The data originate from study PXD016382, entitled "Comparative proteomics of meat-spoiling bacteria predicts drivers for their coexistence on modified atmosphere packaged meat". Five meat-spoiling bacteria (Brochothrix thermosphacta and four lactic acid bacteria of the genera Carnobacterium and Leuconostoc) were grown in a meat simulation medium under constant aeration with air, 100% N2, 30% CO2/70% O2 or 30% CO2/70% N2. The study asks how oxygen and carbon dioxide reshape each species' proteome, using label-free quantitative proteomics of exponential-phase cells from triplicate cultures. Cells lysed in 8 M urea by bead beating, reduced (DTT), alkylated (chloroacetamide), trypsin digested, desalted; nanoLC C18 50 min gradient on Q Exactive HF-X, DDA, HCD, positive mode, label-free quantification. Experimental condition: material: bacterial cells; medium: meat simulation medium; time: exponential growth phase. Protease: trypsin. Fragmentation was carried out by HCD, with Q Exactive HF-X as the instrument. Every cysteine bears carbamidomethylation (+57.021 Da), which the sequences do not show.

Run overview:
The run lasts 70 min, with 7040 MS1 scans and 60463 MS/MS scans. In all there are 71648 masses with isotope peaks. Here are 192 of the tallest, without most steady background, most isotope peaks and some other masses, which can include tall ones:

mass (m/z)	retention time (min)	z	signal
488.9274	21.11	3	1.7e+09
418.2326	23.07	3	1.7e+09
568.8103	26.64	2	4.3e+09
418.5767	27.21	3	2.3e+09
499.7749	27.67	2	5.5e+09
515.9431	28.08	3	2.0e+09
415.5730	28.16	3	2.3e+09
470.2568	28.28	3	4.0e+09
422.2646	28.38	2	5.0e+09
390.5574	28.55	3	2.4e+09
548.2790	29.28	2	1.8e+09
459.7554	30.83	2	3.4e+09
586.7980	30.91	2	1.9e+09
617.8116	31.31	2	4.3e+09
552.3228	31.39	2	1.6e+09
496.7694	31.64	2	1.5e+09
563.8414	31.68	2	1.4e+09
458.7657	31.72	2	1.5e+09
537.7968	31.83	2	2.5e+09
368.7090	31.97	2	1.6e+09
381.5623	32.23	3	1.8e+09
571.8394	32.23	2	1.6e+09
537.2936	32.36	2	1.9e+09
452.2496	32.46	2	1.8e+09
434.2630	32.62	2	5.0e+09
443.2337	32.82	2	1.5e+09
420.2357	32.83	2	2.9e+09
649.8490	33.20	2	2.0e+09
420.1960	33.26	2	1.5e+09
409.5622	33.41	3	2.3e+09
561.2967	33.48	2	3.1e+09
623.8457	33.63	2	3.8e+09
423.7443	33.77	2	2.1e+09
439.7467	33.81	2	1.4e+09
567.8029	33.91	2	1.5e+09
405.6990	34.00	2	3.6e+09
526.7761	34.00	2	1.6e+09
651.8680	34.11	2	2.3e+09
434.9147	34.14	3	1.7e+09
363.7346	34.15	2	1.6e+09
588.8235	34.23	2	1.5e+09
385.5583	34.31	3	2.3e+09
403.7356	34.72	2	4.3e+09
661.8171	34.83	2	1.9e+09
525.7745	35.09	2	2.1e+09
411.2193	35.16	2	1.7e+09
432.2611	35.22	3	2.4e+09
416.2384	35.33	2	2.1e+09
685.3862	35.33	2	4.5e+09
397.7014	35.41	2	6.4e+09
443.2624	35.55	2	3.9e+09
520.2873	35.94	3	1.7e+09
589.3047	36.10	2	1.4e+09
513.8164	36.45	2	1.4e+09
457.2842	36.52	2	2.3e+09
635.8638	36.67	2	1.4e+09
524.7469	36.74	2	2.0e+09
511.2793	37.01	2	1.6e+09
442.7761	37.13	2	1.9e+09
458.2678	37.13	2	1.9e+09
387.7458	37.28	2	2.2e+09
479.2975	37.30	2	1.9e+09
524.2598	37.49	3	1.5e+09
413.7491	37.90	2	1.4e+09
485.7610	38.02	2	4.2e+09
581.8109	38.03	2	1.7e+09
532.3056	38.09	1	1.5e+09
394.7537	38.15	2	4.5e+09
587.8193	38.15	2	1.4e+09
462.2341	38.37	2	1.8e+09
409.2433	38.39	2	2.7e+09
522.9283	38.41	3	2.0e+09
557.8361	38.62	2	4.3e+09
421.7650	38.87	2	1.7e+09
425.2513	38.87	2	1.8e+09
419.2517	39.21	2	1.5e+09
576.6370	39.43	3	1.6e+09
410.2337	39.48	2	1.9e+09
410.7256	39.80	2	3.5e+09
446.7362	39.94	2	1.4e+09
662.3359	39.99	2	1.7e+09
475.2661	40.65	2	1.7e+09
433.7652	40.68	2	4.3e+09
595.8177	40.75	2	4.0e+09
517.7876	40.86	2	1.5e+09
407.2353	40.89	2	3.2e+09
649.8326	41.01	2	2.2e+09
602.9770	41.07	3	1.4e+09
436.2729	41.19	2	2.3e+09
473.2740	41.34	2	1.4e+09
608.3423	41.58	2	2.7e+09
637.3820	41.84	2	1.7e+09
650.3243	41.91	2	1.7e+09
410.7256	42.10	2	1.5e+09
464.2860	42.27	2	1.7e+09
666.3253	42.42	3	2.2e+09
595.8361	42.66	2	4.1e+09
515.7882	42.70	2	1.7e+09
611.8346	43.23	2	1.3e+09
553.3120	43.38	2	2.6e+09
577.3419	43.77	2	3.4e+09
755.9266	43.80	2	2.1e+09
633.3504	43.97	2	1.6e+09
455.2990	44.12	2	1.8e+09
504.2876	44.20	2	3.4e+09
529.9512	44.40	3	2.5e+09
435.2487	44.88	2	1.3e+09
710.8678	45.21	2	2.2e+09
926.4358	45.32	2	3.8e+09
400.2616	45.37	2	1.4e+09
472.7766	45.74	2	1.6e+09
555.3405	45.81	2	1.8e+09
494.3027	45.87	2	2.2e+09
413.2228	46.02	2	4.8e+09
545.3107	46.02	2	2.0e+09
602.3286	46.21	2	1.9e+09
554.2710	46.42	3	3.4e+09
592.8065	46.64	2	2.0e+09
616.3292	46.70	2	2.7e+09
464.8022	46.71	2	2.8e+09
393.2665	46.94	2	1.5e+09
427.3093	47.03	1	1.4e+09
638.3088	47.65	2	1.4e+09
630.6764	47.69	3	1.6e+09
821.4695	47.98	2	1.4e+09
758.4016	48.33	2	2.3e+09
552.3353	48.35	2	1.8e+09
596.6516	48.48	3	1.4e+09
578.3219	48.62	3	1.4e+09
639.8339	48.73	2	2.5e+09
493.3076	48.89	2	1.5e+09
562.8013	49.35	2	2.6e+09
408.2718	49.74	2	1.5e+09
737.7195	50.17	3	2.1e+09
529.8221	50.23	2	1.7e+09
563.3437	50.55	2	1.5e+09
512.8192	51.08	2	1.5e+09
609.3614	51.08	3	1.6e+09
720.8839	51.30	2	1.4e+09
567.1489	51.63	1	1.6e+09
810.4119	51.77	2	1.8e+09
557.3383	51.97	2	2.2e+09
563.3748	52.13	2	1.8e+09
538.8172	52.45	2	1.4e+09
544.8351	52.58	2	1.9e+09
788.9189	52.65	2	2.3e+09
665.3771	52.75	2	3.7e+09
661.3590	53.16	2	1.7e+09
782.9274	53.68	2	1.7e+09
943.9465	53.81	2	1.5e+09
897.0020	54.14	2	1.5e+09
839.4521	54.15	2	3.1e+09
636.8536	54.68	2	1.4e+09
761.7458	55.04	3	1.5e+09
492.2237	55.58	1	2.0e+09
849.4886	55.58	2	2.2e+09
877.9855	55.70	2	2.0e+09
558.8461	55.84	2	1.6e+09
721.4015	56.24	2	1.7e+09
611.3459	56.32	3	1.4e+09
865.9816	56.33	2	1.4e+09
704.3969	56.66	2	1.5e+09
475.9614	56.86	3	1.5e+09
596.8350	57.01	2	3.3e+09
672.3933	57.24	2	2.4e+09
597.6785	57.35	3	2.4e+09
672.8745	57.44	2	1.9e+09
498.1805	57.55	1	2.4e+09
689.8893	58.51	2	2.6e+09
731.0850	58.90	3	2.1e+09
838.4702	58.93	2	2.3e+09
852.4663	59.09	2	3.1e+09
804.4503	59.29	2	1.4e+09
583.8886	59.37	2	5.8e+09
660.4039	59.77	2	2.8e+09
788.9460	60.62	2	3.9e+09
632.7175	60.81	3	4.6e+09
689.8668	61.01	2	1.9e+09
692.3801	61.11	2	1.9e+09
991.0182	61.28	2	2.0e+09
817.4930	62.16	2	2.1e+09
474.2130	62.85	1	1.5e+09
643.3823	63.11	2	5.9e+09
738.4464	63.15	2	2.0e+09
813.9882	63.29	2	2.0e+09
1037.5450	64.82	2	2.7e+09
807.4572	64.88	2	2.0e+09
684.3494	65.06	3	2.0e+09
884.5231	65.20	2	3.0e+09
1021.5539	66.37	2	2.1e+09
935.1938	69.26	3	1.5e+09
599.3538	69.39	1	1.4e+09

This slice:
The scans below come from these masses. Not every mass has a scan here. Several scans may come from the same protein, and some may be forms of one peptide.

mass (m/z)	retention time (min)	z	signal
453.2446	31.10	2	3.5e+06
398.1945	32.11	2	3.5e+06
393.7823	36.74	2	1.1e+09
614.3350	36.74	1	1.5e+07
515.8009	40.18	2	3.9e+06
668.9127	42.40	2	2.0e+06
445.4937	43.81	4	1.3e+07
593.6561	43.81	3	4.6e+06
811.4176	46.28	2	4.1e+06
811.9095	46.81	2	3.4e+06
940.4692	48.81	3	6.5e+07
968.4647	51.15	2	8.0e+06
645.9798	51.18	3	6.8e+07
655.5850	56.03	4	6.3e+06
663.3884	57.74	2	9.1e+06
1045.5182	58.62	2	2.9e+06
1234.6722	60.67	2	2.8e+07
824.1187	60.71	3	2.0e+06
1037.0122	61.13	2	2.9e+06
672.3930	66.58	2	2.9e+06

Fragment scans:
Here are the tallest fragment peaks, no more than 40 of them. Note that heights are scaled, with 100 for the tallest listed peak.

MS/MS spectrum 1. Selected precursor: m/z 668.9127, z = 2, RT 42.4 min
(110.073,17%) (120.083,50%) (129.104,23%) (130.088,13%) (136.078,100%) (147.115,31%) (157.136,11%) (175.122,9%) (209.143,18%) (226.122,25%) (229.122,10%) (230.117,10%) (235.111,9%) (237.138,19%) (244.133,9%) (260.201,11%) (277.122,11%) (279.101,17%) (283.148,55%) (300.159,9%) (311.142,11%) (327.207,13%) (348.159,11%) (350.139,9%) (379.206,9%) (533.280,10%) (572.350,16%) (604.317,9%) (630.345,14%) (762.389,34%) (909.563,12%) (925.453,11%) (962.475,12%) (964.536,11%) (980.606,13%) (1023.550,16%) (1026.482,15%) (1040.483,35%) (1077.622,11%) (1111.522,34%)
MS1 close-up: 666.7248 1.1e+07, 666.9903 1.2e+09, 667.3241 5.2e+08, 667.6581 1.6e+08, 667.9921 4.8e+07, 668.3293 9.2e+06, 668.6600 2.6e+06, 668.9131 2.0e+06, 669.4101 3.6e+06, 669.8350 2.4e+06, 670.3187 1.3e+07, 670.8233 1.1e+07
Suggested sequence: ATAIAHTNIALIK
Est. probability: 99%
Source protein: diphosphomevalonate decarboxylase (mvd, A0A2X0QLN4)
Peak identities:
| m/z | ion |
|---|---|
| 110.073 | H immonium |
| 129.104 | y1-H2O |
| 130.088 | y1-NH3 |
| 147.115 | y1 |
| 226.122 | b3-H2O |
| 244.133 | b3 |
| 260.201 | y2 |
| 909.563 | y8 |
| 964.536 | b10 |
| 980.606 | y9 |
| 1077.622 | b11 |

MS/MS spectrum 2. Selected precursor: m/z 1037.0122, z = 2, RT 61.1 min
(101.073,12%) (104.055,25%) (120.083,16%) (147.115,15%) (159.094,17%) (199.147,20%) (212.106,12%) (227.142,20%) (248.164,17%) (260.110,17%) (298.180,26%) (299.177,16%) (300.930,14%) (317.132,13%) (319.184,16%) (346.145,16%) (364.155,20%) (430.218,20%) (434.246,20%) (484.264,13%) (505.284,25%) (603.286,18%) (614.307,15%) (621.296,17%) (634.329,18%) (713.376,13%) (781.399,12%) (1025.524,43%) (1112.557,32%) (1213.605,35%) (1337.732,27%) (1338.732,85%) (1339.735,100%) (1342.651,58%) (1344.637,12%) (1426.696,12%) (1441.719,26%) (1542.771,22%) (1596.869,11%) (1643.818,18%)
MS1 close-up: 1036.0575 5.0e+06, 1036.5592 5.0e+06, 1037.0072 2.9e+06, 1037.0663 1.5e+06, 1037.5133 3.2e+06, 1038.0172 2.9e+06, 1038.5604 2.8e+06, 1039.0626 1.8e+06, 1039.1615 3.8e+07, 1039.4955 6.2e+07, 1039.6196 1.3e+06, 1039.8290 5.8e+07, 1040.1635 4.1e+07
Suggested sequence: LGMQTTVETSPFFEAWTK
Est. probability: 90%
Source protein: diphosphomevalonate decarboxylase (mvd, A0A2X0QLN4)
Peak identities:
| m/z | ion |
|---|---|
| 101.073 | Q immonium |
| 104.055 | M immonium |
| 120.083 | F immonium |
| 147.115 | y1 |
| 159.094 | W immonium |
| 248.164 | y2 |
| 260.110 | MQ internal |
| 317.132 | GMQ internal |
| 430.218 | b4 |
| 434.246 | y3 |
| 505.284 | y4 |
| 614.307 | b6-H2O |
| 634.329 | y5 |
| 713.376 | b7-H2O |
| 781.399 | y6 |
| 1025.524 | y8 |
| 1112.557 | y9 |
| 1213.605 | y10 |
| 1342.651 | y11 |
| 1441.719 | y12 |
| 1542.771 | y13 |
| 1643.818 | y14 |

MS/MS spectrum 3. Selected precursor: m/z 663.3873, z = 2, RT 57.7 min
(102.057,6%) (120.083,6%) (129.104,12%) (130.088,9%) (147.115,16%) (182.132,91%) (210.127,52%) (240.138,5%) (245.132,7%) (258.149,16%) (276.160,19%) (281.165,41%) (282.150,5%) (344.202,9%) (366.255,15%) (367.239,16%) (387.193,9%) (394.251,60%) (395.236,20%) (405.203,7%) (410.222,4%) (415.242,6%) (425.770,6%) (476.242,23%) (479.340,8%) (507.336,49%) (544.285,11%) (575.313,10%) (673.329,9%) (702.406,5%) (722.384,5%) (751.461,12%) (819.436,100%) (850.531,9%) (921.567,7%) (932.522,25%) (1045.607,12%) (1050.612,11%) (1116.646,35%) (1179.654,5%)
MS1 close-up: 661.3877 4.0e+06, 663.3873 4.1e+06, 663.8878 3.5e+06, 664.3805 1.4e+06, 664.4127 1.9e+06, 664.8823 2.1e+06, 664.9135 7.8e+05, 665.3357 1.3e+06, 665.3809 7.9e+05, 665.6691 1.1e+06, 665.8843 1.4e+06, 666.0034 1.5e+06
Suggested sequence: unassigned

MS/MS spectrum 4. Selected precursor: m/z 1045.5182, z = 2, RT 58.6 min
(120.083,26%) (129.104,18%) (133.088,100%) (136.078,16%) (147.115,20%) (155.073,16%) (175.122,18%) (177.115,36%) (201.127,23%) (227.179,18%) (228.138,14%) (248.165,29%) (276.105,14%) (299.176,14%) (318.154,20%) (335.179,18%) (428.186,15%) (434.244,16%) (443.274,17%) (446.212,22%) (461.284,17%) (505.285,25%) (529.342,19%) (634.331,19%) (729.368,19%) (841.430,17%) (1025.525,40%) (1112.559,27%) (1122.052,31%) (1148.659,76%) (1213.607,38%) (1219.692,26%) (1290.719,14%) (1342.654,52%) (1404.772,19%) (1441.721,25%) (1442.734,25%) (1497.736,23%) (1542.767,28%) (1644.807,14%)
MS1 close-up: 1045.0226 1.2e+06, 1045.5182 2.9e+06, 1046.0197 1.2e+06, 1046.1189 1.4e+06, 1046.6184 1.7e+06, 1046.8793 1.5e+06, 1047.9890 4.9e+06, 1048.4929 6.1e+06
Suggested sequence: LGM(+15.99)QTTVETSPFFEAWTK at M+1
Est. probability: 99%
Source protein: diphosphomevalonate decarboxylase (mvd, A0A2X0QLN4)
Peak identities:
| m/z | ion |
|---|---|
| 120.083 | F immonium |
| 129.104 | y1-H2O |
| 147.115 | y1 |
| 248.165 | y2 |
| 318.154 | b3 |
| 434.244 | y3 |
| 446.212 | b4 |
| 505.285 | y4 |
| 634.331 | y5 |
| 729.368 | b7-H2O |
| 1025.525 | y8 |
| 1112.559 | y9 |
| 1213.607 | y10 |
| 1342.654 | y11 |
| 1441.721 | y12 |
| 1442.734 | y12 isotope |
| 1542.767 | y13 |

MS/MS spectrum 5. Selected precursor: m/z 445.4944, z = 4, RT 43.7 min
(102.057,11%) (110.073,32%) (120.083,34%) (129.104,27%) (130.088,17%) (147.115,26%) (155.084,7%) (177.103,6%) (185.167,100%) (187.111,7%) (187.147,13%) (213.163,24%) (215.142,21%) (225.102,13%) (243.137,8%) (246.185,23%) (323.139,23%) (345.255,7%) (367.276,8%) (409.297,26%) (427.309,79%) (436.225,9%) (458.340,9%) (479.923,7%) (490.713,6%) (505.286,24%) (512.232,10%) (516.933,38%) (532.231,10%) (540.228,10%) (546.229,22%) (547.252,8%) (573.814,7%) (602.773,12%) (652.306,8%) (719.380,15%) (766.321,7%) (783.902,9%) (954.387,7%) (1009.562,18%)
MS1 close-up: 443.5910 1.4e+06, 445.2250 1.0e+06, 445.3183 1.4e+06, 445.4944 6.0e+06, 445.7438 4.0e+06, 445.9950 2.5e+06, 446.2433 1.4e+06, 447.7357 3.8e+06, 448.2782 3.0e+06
Suggested sequence: VIEGFSHPEMGHLVVK
Est. probability: 99%
Source protein: fructokinase (CNY62_00330, A0A1D2LYI5)
Peak identities:
| m/z | ion |
|---|---|
| 102.057 | E immonium |
| 110.073 | H immonium |
| 120.083 | F immonium |
| 129.104 | y1-H2O |
| 130.088 | y1-NH3 |
| 147.115 | y1 |
| 185.167 | a2 |
| 213.163 | b2 |
| 215.142 | IE-CO internal |
| 225.102 | SH internal |
| 243.137 | IE internal |
| 246.185 | y2 |
| 345.255 | y3 |
| 458.340 | y4 |
| 479.923 | y13^3+ |
| 505.286 | y9^2+ |
| 573.814 | y10^2+ |
| 652.306 | b12-H2O^2+ |
| 719.380 | y13^2+ |
| 783.902 | y14^2+ |
| 1009.562 | y9 |

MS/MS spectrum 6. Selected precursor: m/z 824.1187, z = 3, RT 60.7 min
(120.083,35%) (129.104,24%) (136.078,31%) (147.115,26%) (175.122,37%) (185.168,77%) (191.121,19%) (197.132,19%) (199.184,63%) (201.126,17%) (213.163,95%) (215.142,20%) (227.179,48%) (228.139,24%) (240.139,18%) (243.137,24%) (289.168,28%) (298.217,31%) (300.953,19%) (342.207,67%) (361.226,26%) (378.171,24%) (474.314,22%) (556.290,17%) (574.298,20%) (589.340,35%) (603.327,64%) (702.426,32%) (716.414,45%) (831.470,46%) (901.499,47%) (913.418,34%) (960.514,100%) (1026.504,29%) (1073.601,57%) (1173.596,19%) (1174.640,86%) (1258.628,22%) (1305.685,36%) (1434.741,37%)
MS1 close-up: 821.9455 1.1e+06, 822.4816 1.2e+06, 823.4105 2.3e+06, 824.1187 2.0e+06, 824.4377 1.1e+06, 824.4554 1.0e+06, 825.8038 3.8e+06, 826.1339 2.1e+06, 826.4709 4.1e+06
Suggested sequence: IIALDLDETLLNNEGQLSQVNR at M+2
Est. probability: 90%
Source protein: Cof-type HAD-IIB family hydrolase (BTBSAS_40133, A0A291KEW8)
Peak identities:
| m/z | ion |
|---|---|
| 175.122 | y1 |
| 199.184 | a2 |
| 227.179 | b2 |
| 289.168 | y2 |
| 298.217 | b3 |
| 342.207 | LDL internal |
| 603.327 | y5 |
| 716.414 | y6 |
| 901.499 | y8 |
| 1258.628 | y11 |

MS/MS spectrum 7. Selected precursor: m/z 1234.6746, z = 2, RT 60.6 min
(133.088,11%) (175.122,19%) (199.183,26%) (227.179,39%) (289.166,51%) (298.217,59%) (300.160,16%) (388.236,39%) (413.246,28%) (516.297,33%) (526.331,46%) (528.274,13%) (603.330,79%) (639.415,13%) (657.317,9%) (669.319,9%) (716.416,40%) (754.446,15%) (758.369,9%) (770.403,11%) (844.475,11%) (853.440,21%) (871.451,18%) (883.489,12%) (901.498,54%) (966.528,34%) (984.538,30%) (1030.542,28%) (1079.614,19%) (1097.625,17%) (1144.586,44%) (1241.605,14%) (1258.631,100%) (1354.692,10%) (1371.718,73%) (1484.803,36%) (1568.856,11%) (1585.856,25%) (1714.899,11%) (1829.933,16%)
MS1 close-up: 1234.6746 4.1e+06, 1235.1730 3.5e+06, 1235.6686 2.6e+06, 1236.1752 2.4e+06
Suggested sequence: IIALDLDETLLNNEGQLSQVNR
Est. probability: 99%
Source protein: Cof-type HAD-IIB family hydrolase (BTBSAS_40133, A0A291KEW8)
Peak identities:
| m/z | ion |
|---|---|
| 175.122 | y1 |
| 199.183 | a2 |
| 227.179 | b2 |
| 289.166 | y2 |
| 298.217 | b3 |
| 300.160 | ALD internal |
| 388.236 | y3 |
| 413.246 | IALD internal |
| 516.297 | y4 |
| 526.331 | b5 |
| 603.330 | y5 |
| 639.415 | b6 |
| 716.416 | y6 |
| 754.446 | b7 |
| 844.475 | y7 |
| 883.489 | b8 |
| 901.498 | y8 |
| 966.528 | b9-H2O |
| 984.538 | b9 |
| 1030.542 | y9 |
| 1079.614 | b10-H2O |
| 1097.625 | b10 |
| 1144.586 | y10 |
| 1241.605 | y11-NH3 |
| 1258.631 | y11 |
| 1354.692 | y12-NH3 |
| 1371.718 | y12 |
| 1484.803 | y13 |
| 1585.856 | y14 |
| 1714.899 | y15 |
| 1829.933 | y16 |

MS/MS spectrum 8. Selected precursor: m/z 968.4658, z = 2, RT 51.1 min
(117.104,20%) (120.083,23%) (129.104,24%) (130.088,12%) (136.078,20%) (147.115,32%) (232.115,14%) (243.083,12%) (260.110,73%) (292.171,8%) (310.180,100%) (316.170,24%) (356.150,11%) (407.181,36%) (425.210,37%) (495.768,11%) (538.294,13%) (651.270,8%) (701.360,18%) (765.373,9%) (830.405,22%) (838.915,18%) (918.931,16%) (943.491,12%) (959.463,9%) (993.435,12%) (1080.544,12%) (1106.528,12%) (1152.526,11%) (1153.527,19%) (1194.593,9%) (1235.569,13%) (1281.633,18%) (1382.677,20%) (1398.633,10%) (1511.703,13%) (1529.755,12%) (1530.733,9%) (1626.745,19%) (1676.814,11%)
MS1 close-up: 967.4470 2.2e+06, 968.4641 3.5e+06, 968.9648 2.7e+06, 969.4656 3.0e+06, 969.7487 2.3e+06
Suggested sequence: VCFFTSNHIEYIDYK
Est. probability: 99%
Source protein: Small ribosomal subunit protein bS18 (rpsR, A0A1D2JZ32)
Peak identities:
| m/z | ion |
|---|---|
| 120.083 | F immonium |
| 129.104 | y1-H2O |
| 130.088 | y1-NH3 |
| 136.078 | Y immonium |
| 147.115 | y1 |
| 232.115 | a2 |
| 260.110 | b2 |
| 292.171 | y2-H2O |
| 310.180 | y2 |
| 407.181 | b3 |
| 425.210 | y3 |
| 538.294 | y4 |
| 701.360 | y5 |
| 765.373 | y12^2+ |
| 830.405 | y6 |
| 838.915 | y13^2+ |
| 918.931 | y14^2+ |
| 943.491 | y7 |
| 959.463 | precursor-H2O^2+ |
| 993.435 | b8 |
| 1080.544 | y8 |
| 1106.528 | b9 |
| 1194.593 | y9 |
| 1235.569 | b10 |
| 1281.633 | y10 |
| 1382.677 | y11 |
| 1398.633 | b11 |
| 1511.703 | b12 |
| 1529.755 | y12 |
| 1626.745 | b13 |
| 1676.814 | y13 |

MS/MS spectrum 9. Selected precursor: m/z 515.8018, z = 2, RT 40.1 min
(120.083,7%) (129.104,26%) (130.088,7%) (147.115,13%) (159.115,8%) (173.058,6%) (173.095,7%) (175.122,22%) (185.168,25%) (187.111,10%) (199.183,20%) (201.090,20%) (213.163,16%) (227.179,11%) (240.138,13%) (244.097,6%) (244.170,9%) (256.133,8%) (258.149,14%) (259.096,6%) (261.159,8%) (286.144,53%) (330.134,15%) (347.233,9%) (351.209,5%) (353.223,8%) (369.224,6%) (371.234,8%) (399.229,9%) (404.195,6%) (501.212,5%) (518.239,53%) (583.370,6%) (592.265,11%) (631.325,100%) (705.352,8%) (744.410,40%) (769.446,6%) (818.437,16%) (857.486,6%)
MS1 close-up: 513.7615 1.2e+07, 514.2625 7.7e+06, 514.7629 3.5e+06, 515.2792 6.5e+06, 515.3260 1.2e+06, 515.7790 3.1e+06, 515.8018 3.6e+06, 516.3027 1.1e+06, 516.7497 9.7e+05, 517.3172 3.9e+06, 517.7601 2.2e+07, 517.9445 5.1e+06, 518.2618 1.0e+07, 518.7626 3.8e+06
Suggested sequence: VILISEDNK
Est. probability: 99%
Source protein: L-serine deaminase (sdaAB, A0A1D2LHS0)
Peak identities:
| m/z | ion |
|---|---|
| 129.104 | y1-H2O |
| 130.088 | y1-NH3 |
| 147.115 | y1 |
| 185.168 | a2 |
| 213.163 | b2 |
| 261.159 | y2 |
| 592.265 | y5 |
| 705.352 | y6 |
| 818.437 | y7 |
Probable co-eluting peptide: GDLLLNNDR, 2+, precursor 515.28. Ions: b2 173.058, y1 175.122, b3 286.144, b4 399.229, y3 404.195, y4 518.239, y5 631.325, y6 744.410

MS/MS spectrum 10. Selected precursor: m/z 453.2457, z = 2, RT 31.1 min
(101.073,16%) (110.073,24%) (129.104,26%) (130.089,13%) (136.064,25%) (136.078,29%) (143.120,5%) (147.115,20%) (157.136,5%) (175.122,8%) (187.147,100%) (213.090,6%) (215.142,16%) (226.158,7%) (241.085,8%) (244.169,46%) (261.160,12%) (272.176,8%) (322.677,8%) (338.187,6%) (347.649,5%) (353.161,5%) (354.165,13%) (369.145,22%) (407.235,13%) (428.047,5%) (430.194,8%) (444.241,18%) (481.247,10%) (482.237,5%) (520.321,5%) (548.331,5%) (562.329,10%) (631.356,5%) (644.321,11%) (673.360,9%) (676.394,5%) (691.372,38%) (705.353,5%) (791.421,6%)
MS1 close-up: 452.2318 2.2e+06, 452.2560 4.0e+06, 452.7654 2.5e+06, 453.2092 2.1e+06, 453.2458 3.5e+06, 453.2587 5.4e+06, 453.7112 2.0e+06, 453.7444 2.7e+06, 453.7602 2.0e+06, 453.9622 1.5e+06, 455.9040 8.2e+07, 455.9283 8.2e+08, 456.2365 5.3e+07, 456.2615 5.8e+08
Suggested sequence: QEQLYPK
Est. probability: 98%
Source protein: fructokinase (CNY62_00330, A0A1D2LYI5)
Peak identities:
| m/z | ion |
|---|---|
| 101.073 | a1 |
| 130.089 | y1-NH3 |
| 136.078 | Y immonium |
| 147.115 | y1 |
| 241.085 | b2-NH3 |
| 244.169 | y2 |
| 369.145 | b3-NH3 |
| 407.235 | y3 |
| 444.241 | precursor-H2O^2+ |
| 481.247 | b4-H2O |
| 520.321 | y4 |
| 631.356 | y5-NH3 |

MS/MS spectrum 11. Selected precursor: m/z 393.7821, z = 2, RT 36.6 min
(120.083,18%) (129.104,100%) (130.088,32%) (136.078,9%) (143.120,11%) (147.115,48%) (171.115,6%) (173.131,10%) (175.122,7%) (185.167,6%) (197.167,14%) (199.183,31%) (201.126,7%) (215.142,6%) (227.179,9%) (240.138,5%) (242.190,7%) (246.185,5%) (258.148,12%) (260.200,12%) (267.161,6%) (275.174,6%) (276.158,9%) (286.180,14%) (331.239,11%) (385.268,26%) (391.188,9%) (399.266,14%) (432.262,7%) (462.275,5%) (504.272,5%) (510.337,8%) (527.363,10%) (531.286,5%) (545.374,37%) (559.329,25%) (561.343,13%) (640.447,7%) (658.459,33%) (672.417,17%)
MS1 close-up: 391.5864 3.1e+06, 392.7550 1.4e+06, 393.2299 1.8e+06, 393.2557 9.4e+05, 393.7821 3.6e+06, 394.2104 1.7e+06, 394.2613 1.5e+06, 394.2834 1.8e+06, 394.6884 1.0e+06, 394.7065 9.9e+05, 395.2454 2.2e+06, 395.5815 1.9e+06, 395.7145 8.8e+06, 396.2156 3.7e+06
Suggested sequence: KLTIAIK
Est. probability: 98%
Source protein: Small ribosomal subunit protein bS18 (rpsR, A0A1D2JZ32)
Peak identities:
| m/z | ion |
|---|---|
| 129.104 | y1-H2O |
| 130.088 | y1-NH3 |
| 147.115 | y1 |
| 242.190 | b2 |
| 260.200 | y2 |
| 286.180 | TIA internal |
| 331.239 | y3 |
| 385.268 | precursor-NH3^2+ |
| 399.266 | LTIA internal |
| 510.337 | b5-NH3 |
| 527.363 | b5 |
| 545.374 | y5 |
| 640.447 | b6 |
| 658.459 | y6 |

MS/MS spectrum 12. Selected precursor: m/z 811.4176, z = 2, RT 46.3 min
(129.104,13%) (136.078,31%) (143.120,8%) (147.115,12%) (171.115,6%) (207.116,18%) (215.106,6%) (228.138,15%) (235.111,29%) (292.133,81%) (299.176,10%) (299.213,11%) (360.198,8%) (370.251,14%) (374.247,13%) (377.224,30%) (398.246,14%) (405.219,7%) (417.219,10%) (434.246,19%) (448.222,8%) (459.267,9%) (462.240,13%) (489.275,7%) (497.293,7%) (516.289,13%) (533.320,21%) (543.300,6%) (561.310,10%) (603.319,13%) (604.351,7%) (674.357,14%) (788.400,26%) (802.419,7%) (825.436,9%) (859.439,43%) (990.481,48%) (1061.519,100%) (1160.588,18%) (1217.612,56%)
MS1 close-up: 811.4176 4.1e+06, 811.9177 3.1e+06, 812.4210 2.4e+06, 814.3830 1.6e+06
Suggested sequence: YAGLGVAMANANDNIK
Est. probability: 99%
Source protein: Cof-type HAD-IIB family hydrolase (BTBSAS_40133, A0A291KEW8)
Peak identities:
| m/z | ion |
|---|---|
| 129.104 | y1-H2O |
| 136.078 | Y immonium |
| 143.120 | GL-CO internal |
| 147.115 | y1 |
| 171.115 | GL internal |
| 207.116 | a2 |
| 228.138 | NI internal |
| 235.111 | b2 |
| 292.133 | b3 |
| 299.176 | AGLG internal |
| 374.247 | y3 |
| 377.224 | a4 |
| 405.219 | b4 |
| 434.246 | a5 |
| 462.240 | b5 |
| 489.275 | y4 |
| 543.300 | b6-H2O |
| 561.310 | b6 |
| 603.319 | y5 |
| 674.357 | y6 |
| 788.400 | y7 |
| 859.439 | y8 |
| 990.481 | y9 |
| 1061.519 | y10 |
| 1160.588 | y11 |
| 1217.612 | y12 |

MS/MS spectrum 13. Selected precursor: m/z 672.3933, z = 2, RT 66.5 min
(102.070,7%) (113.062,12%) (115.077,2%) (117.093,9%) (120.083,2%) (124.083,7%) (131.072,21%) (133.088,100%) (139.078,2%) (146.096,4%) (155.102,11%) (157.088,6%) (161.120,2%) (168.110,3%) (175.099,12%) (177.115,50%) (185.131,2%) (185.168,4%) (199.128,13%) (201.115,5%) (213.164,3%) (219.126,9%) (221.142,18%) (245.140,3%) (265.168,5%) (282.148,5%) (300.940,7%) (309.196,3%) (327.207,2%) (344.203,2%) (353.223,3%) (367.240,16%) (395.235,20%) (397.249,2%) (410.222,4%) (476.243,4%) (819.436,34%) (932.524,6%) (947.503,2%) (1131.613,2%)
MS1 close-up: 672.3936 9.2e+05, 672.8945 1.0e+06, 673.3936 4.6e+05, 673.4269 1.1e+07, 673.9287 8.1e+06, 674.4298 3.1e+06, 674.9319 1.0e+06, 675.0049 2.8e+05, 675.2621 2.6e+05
Suggested sequence: QVALLPFVAEEK
Est. probability: 90%
Source protein: Small ribosomal subunit protein bS18 (rpsR, A0A1D2JZ32)
Peak identities:
| m/z | ion |
|---|---|
| 120.083 | F immonium |
| 282.148 | b3-NH3 |
| 395.235 | b4-NH3 |
| 410.222 | y7^2+ |
| 476.243 | y4 |
| 819.436 | y7 |
| 932.524 | y8 |

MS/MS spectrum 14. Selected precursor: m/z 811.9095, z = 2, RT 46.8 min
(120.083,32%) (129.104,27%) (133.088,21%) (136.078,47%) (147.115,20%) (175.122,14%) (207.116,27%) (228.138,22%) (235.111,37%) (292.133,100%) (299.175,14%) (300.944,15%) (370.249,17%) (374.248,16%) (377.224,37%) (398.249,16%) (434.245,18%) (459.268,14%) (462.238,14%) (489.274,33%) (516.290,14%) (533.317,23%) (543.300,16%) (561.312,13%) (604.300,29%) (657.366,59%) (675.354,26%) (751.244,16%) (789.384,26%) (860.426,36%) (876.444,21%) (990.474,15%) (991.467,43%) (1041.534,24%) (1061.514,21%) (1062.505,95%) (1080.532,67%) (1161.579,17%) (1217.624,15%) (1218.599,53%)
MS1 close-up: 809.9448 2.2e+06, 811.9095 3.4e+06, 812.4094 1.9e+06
Relative to scan 12, this peptide measures about 0.98 Da heavier. Shared peaks include scan 12's b2, b3, b5, b6, y1, y3 and y4. Moved by the same mass: scan 12's y5 to 604.300, y7 to 789.384, y8 to 860.426, y9 to 991.467, y10 to 1062.505.
Suggested sequence: YAGLGVAMANAN(+0.98)DNIK
Est. probability: 95%
Source protein: Cof-type HAD-IIB family hydrolase (BTBSAS_40133, A0A291KEW8)
Peak identities:
| m/z | ion |
|---|---|
| 129.104 | y1-H2O |
| 136.078 | Y immonium |
| 147.115 | y1 |
| 207.116 | a2 |
| 228.138 | NI internal |
| 235.111 | b2 |
| 292.133 | b3 |
| 299.175 | AGLG internal |
| 374.248 | y3 |
| 434.245 | a5 |
| 462.238 | b5 |
| 489.274 | y4 |
| 533.317 | a6 |
| 543.300 | b6-H2O |
| 561.312 | b6 |
| 604.300 | y5 |
| 789.384 | y7 |
| 860.426 | y8 |
| 991.467 | y9 |
| 1062.505 | y10 |
| 1161.579 | y11 |
| 1218.599 | y12 |

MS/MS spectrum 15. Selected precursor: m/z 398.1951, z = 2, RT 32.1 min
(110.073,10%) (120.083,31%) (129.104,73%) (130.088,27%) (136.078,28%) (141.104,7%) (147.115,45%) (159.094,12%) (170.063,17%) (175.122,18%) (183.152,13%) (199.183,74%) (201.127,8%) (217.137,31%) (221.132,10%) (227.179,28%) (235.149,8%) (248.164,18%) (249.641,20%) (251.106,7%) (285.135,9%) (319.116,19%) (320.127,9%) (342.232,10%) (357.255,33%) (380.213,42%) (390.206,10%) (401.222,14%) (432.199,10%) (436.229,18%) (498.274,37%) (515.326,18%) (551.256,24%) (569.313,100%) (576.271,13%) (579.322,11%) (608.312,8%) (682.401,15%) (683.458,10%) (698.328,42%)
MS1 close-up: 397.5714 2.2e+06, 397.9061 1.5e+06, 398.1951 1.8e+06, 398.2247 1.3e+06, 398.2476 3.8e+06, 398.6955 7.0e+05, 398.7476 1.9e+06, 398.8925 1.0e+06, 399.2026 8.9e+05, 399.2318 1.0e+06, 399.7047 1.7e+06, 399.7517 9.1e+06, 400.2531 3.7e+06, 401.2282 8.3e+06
Suggested sequence: PFDGMTK
Est. probability: 99%
Source protein: Cof-type HAD-IIB family hydrolase (BTBSAS_40133, A0A291KEW8)
Peak identities:
| m/z | ion |
|---|---|
| 120.083 | F immonium |
| 129.104 | y1-H2O |
| 130.088 | y1-NH3 |
| 147.115 | y1 |
| 217.137 | a2 |
| 248.164 | y2 |
| 320.127 | FDG internal |
| 436.229 | y4 |
| 551.256 | y5 |
| 698.328 | y6 |

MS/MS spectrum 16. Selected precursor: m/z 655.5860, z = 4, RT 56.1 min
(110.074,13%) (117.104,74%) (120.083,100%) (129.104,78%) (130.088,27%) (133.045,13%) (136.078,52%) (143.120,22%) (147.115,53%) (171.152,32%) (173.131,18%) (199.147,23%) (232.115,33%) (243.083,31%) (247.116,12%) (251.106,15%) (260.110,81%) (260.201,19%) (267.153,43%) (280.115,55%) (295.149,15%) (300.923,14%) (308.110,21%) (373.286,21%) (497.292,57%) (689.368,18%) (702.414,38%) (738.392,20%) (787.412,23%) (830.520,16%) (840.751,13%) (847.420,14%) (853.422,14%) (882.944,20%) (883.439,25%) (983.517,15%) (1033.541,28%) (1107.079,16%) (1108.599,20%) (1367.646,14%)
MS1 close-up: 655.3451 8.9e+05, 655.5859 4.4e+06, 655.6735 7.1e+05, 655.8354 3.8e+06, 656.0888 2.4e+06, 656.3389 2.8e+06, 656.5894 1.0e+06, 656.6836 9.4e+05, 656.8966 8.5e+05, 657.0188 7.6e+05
Against scan 8, this peptide measures about 683.40 Da heavier. Shared peaks include that scan's b2 and y1. Moved by the same mass, divided by the ion's charge: that scan's y3 to 1108.599 (y9 here), y12^2+ to 1107.079 (y18^2+ here).
Suggested sequence: VCFFTSNHIEYIDYKDVDLLK
Est. probability: 99%
Source protein: Small ribosomal subunit protein bS18 (rpsR, A0A1D2JZ32)
Peak identities:
| m/z | ion |
|---|---|
| 110.074 | H immonium |
| 120.083 | F immonium |
| 129.104 | y1-H2O |
| 130.088 | y1-NH3 |
| 133.045 | C(cam) immonium |
| 136.078 | Y immonium |
| 147.115 | y1 |
| 232.115 | a2 |
| 260.110 | b2 |
| 260.201 | y2 |
| 267.153 | FF-CO internal |
| 280.115 | CF-CO internal |
| 295.149 | FF internal |
| 308.110 | CF internal |
| 373.286 | y3 |
| 497.292 | y8^2+ |
| 689.368 | y17^3+ |
| 702.414 | y6 |
| 738.392 | y18^3+ |
| 787.412 | y19^3+ |
| 840.751 | y20^3+ |
| 1033.541 | y17^2+ |
| 1107.079 | y18^2+ |
| 1108.599 | y9 |

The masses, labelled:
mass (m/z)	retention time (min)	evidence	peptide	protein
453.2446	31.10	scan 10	QEQLYPK	fructokinase (A0A1D2LYI5)
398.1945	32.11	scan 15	PFDGMTK	Cof-type HAD-IIB family hydrolase (A0A291KEW8)
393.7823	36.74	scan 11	KLTIAIK	rpsR
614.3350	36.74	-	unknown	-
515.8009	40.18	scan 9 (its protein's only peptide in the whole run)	VILISEDNK	sdaAB (rests on one peptide)
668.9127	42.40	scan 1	ATAIAHTNIALIK	mvd
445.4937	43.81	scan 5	VIEGFSHPEMGHLVVK	fructokinase (A0A1D2LYI5)
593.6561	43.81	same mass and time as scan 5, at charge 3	VIEGFSHPEMGHLVVK	fructokinase (A0A1D2LYI5)
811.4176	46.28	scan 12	YAGLGVAMANANDNIK	Cof-type HAD-IIB family hydrolase (A0A291KEW8)
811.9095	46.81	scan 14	YAGLGVAMANAN(+0.98)DNIK	Cof-type HAD-IIB family hydrolase (A0A291KEW8)
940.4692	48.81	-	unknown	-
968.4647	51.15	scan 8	VCFFTSNHIEYIDYK	rpsR
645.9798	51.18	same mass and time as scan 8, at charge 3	VCFFTSNHIEYIDYK	rpsR
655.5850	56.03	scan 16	VCFFTSNHIEYIDYKDVDLLK	rpsR
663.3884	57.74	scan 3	unknown	-
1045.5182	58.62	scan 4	LGM(+15.99)QTTVETSPFFEAWTK at M+1	mvd
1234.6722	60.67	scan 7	IIALDLDETLLNNEGQLSQVNR	Cof-type HAD-IIB family hydrolase (A0A291KEW8)
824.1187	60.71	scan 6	IIALDLDETLLNNEGQLSQVNR at M+2	Cof-type HAD-IIB family hydrolase (A0A291KEW8)
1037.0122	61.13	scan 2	LGMQTTVETSPFFEAWTK	mvd
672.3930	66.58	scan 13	QVALLPFVAEEK	rpsR

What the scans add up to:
- Scans 1, 2 and 4: 2 peptides of diphosphomevalonate decarboxylase (mvd, A0A2X0QLN4). These scans cover residues 3-15 and 190-207 of its 322 residues.
- Scans 5 and 10: 2 peptides of fructokinase (CNY62_00330, A0A1D2LYI5). These scans cover residues 143-158 and 235-241 of its 286 residues.
- Scans 6, 7, 12, 14 and 15: 3 peptides of Cof-type HAD-IIB family hydrolase (BTBSAS_40133, A0A291KEW8). These scans cover residues 4-25, 45-51 and 227-242 of its 268 residues.
- Scans 8, 11, 13 and 16: 4 peptides of Small ribosomal subunit protein bS18 (rpsR, A0A1D2JZ32). These scans cover residues 14-34, 58-64 and 68-79 of its 79 residues.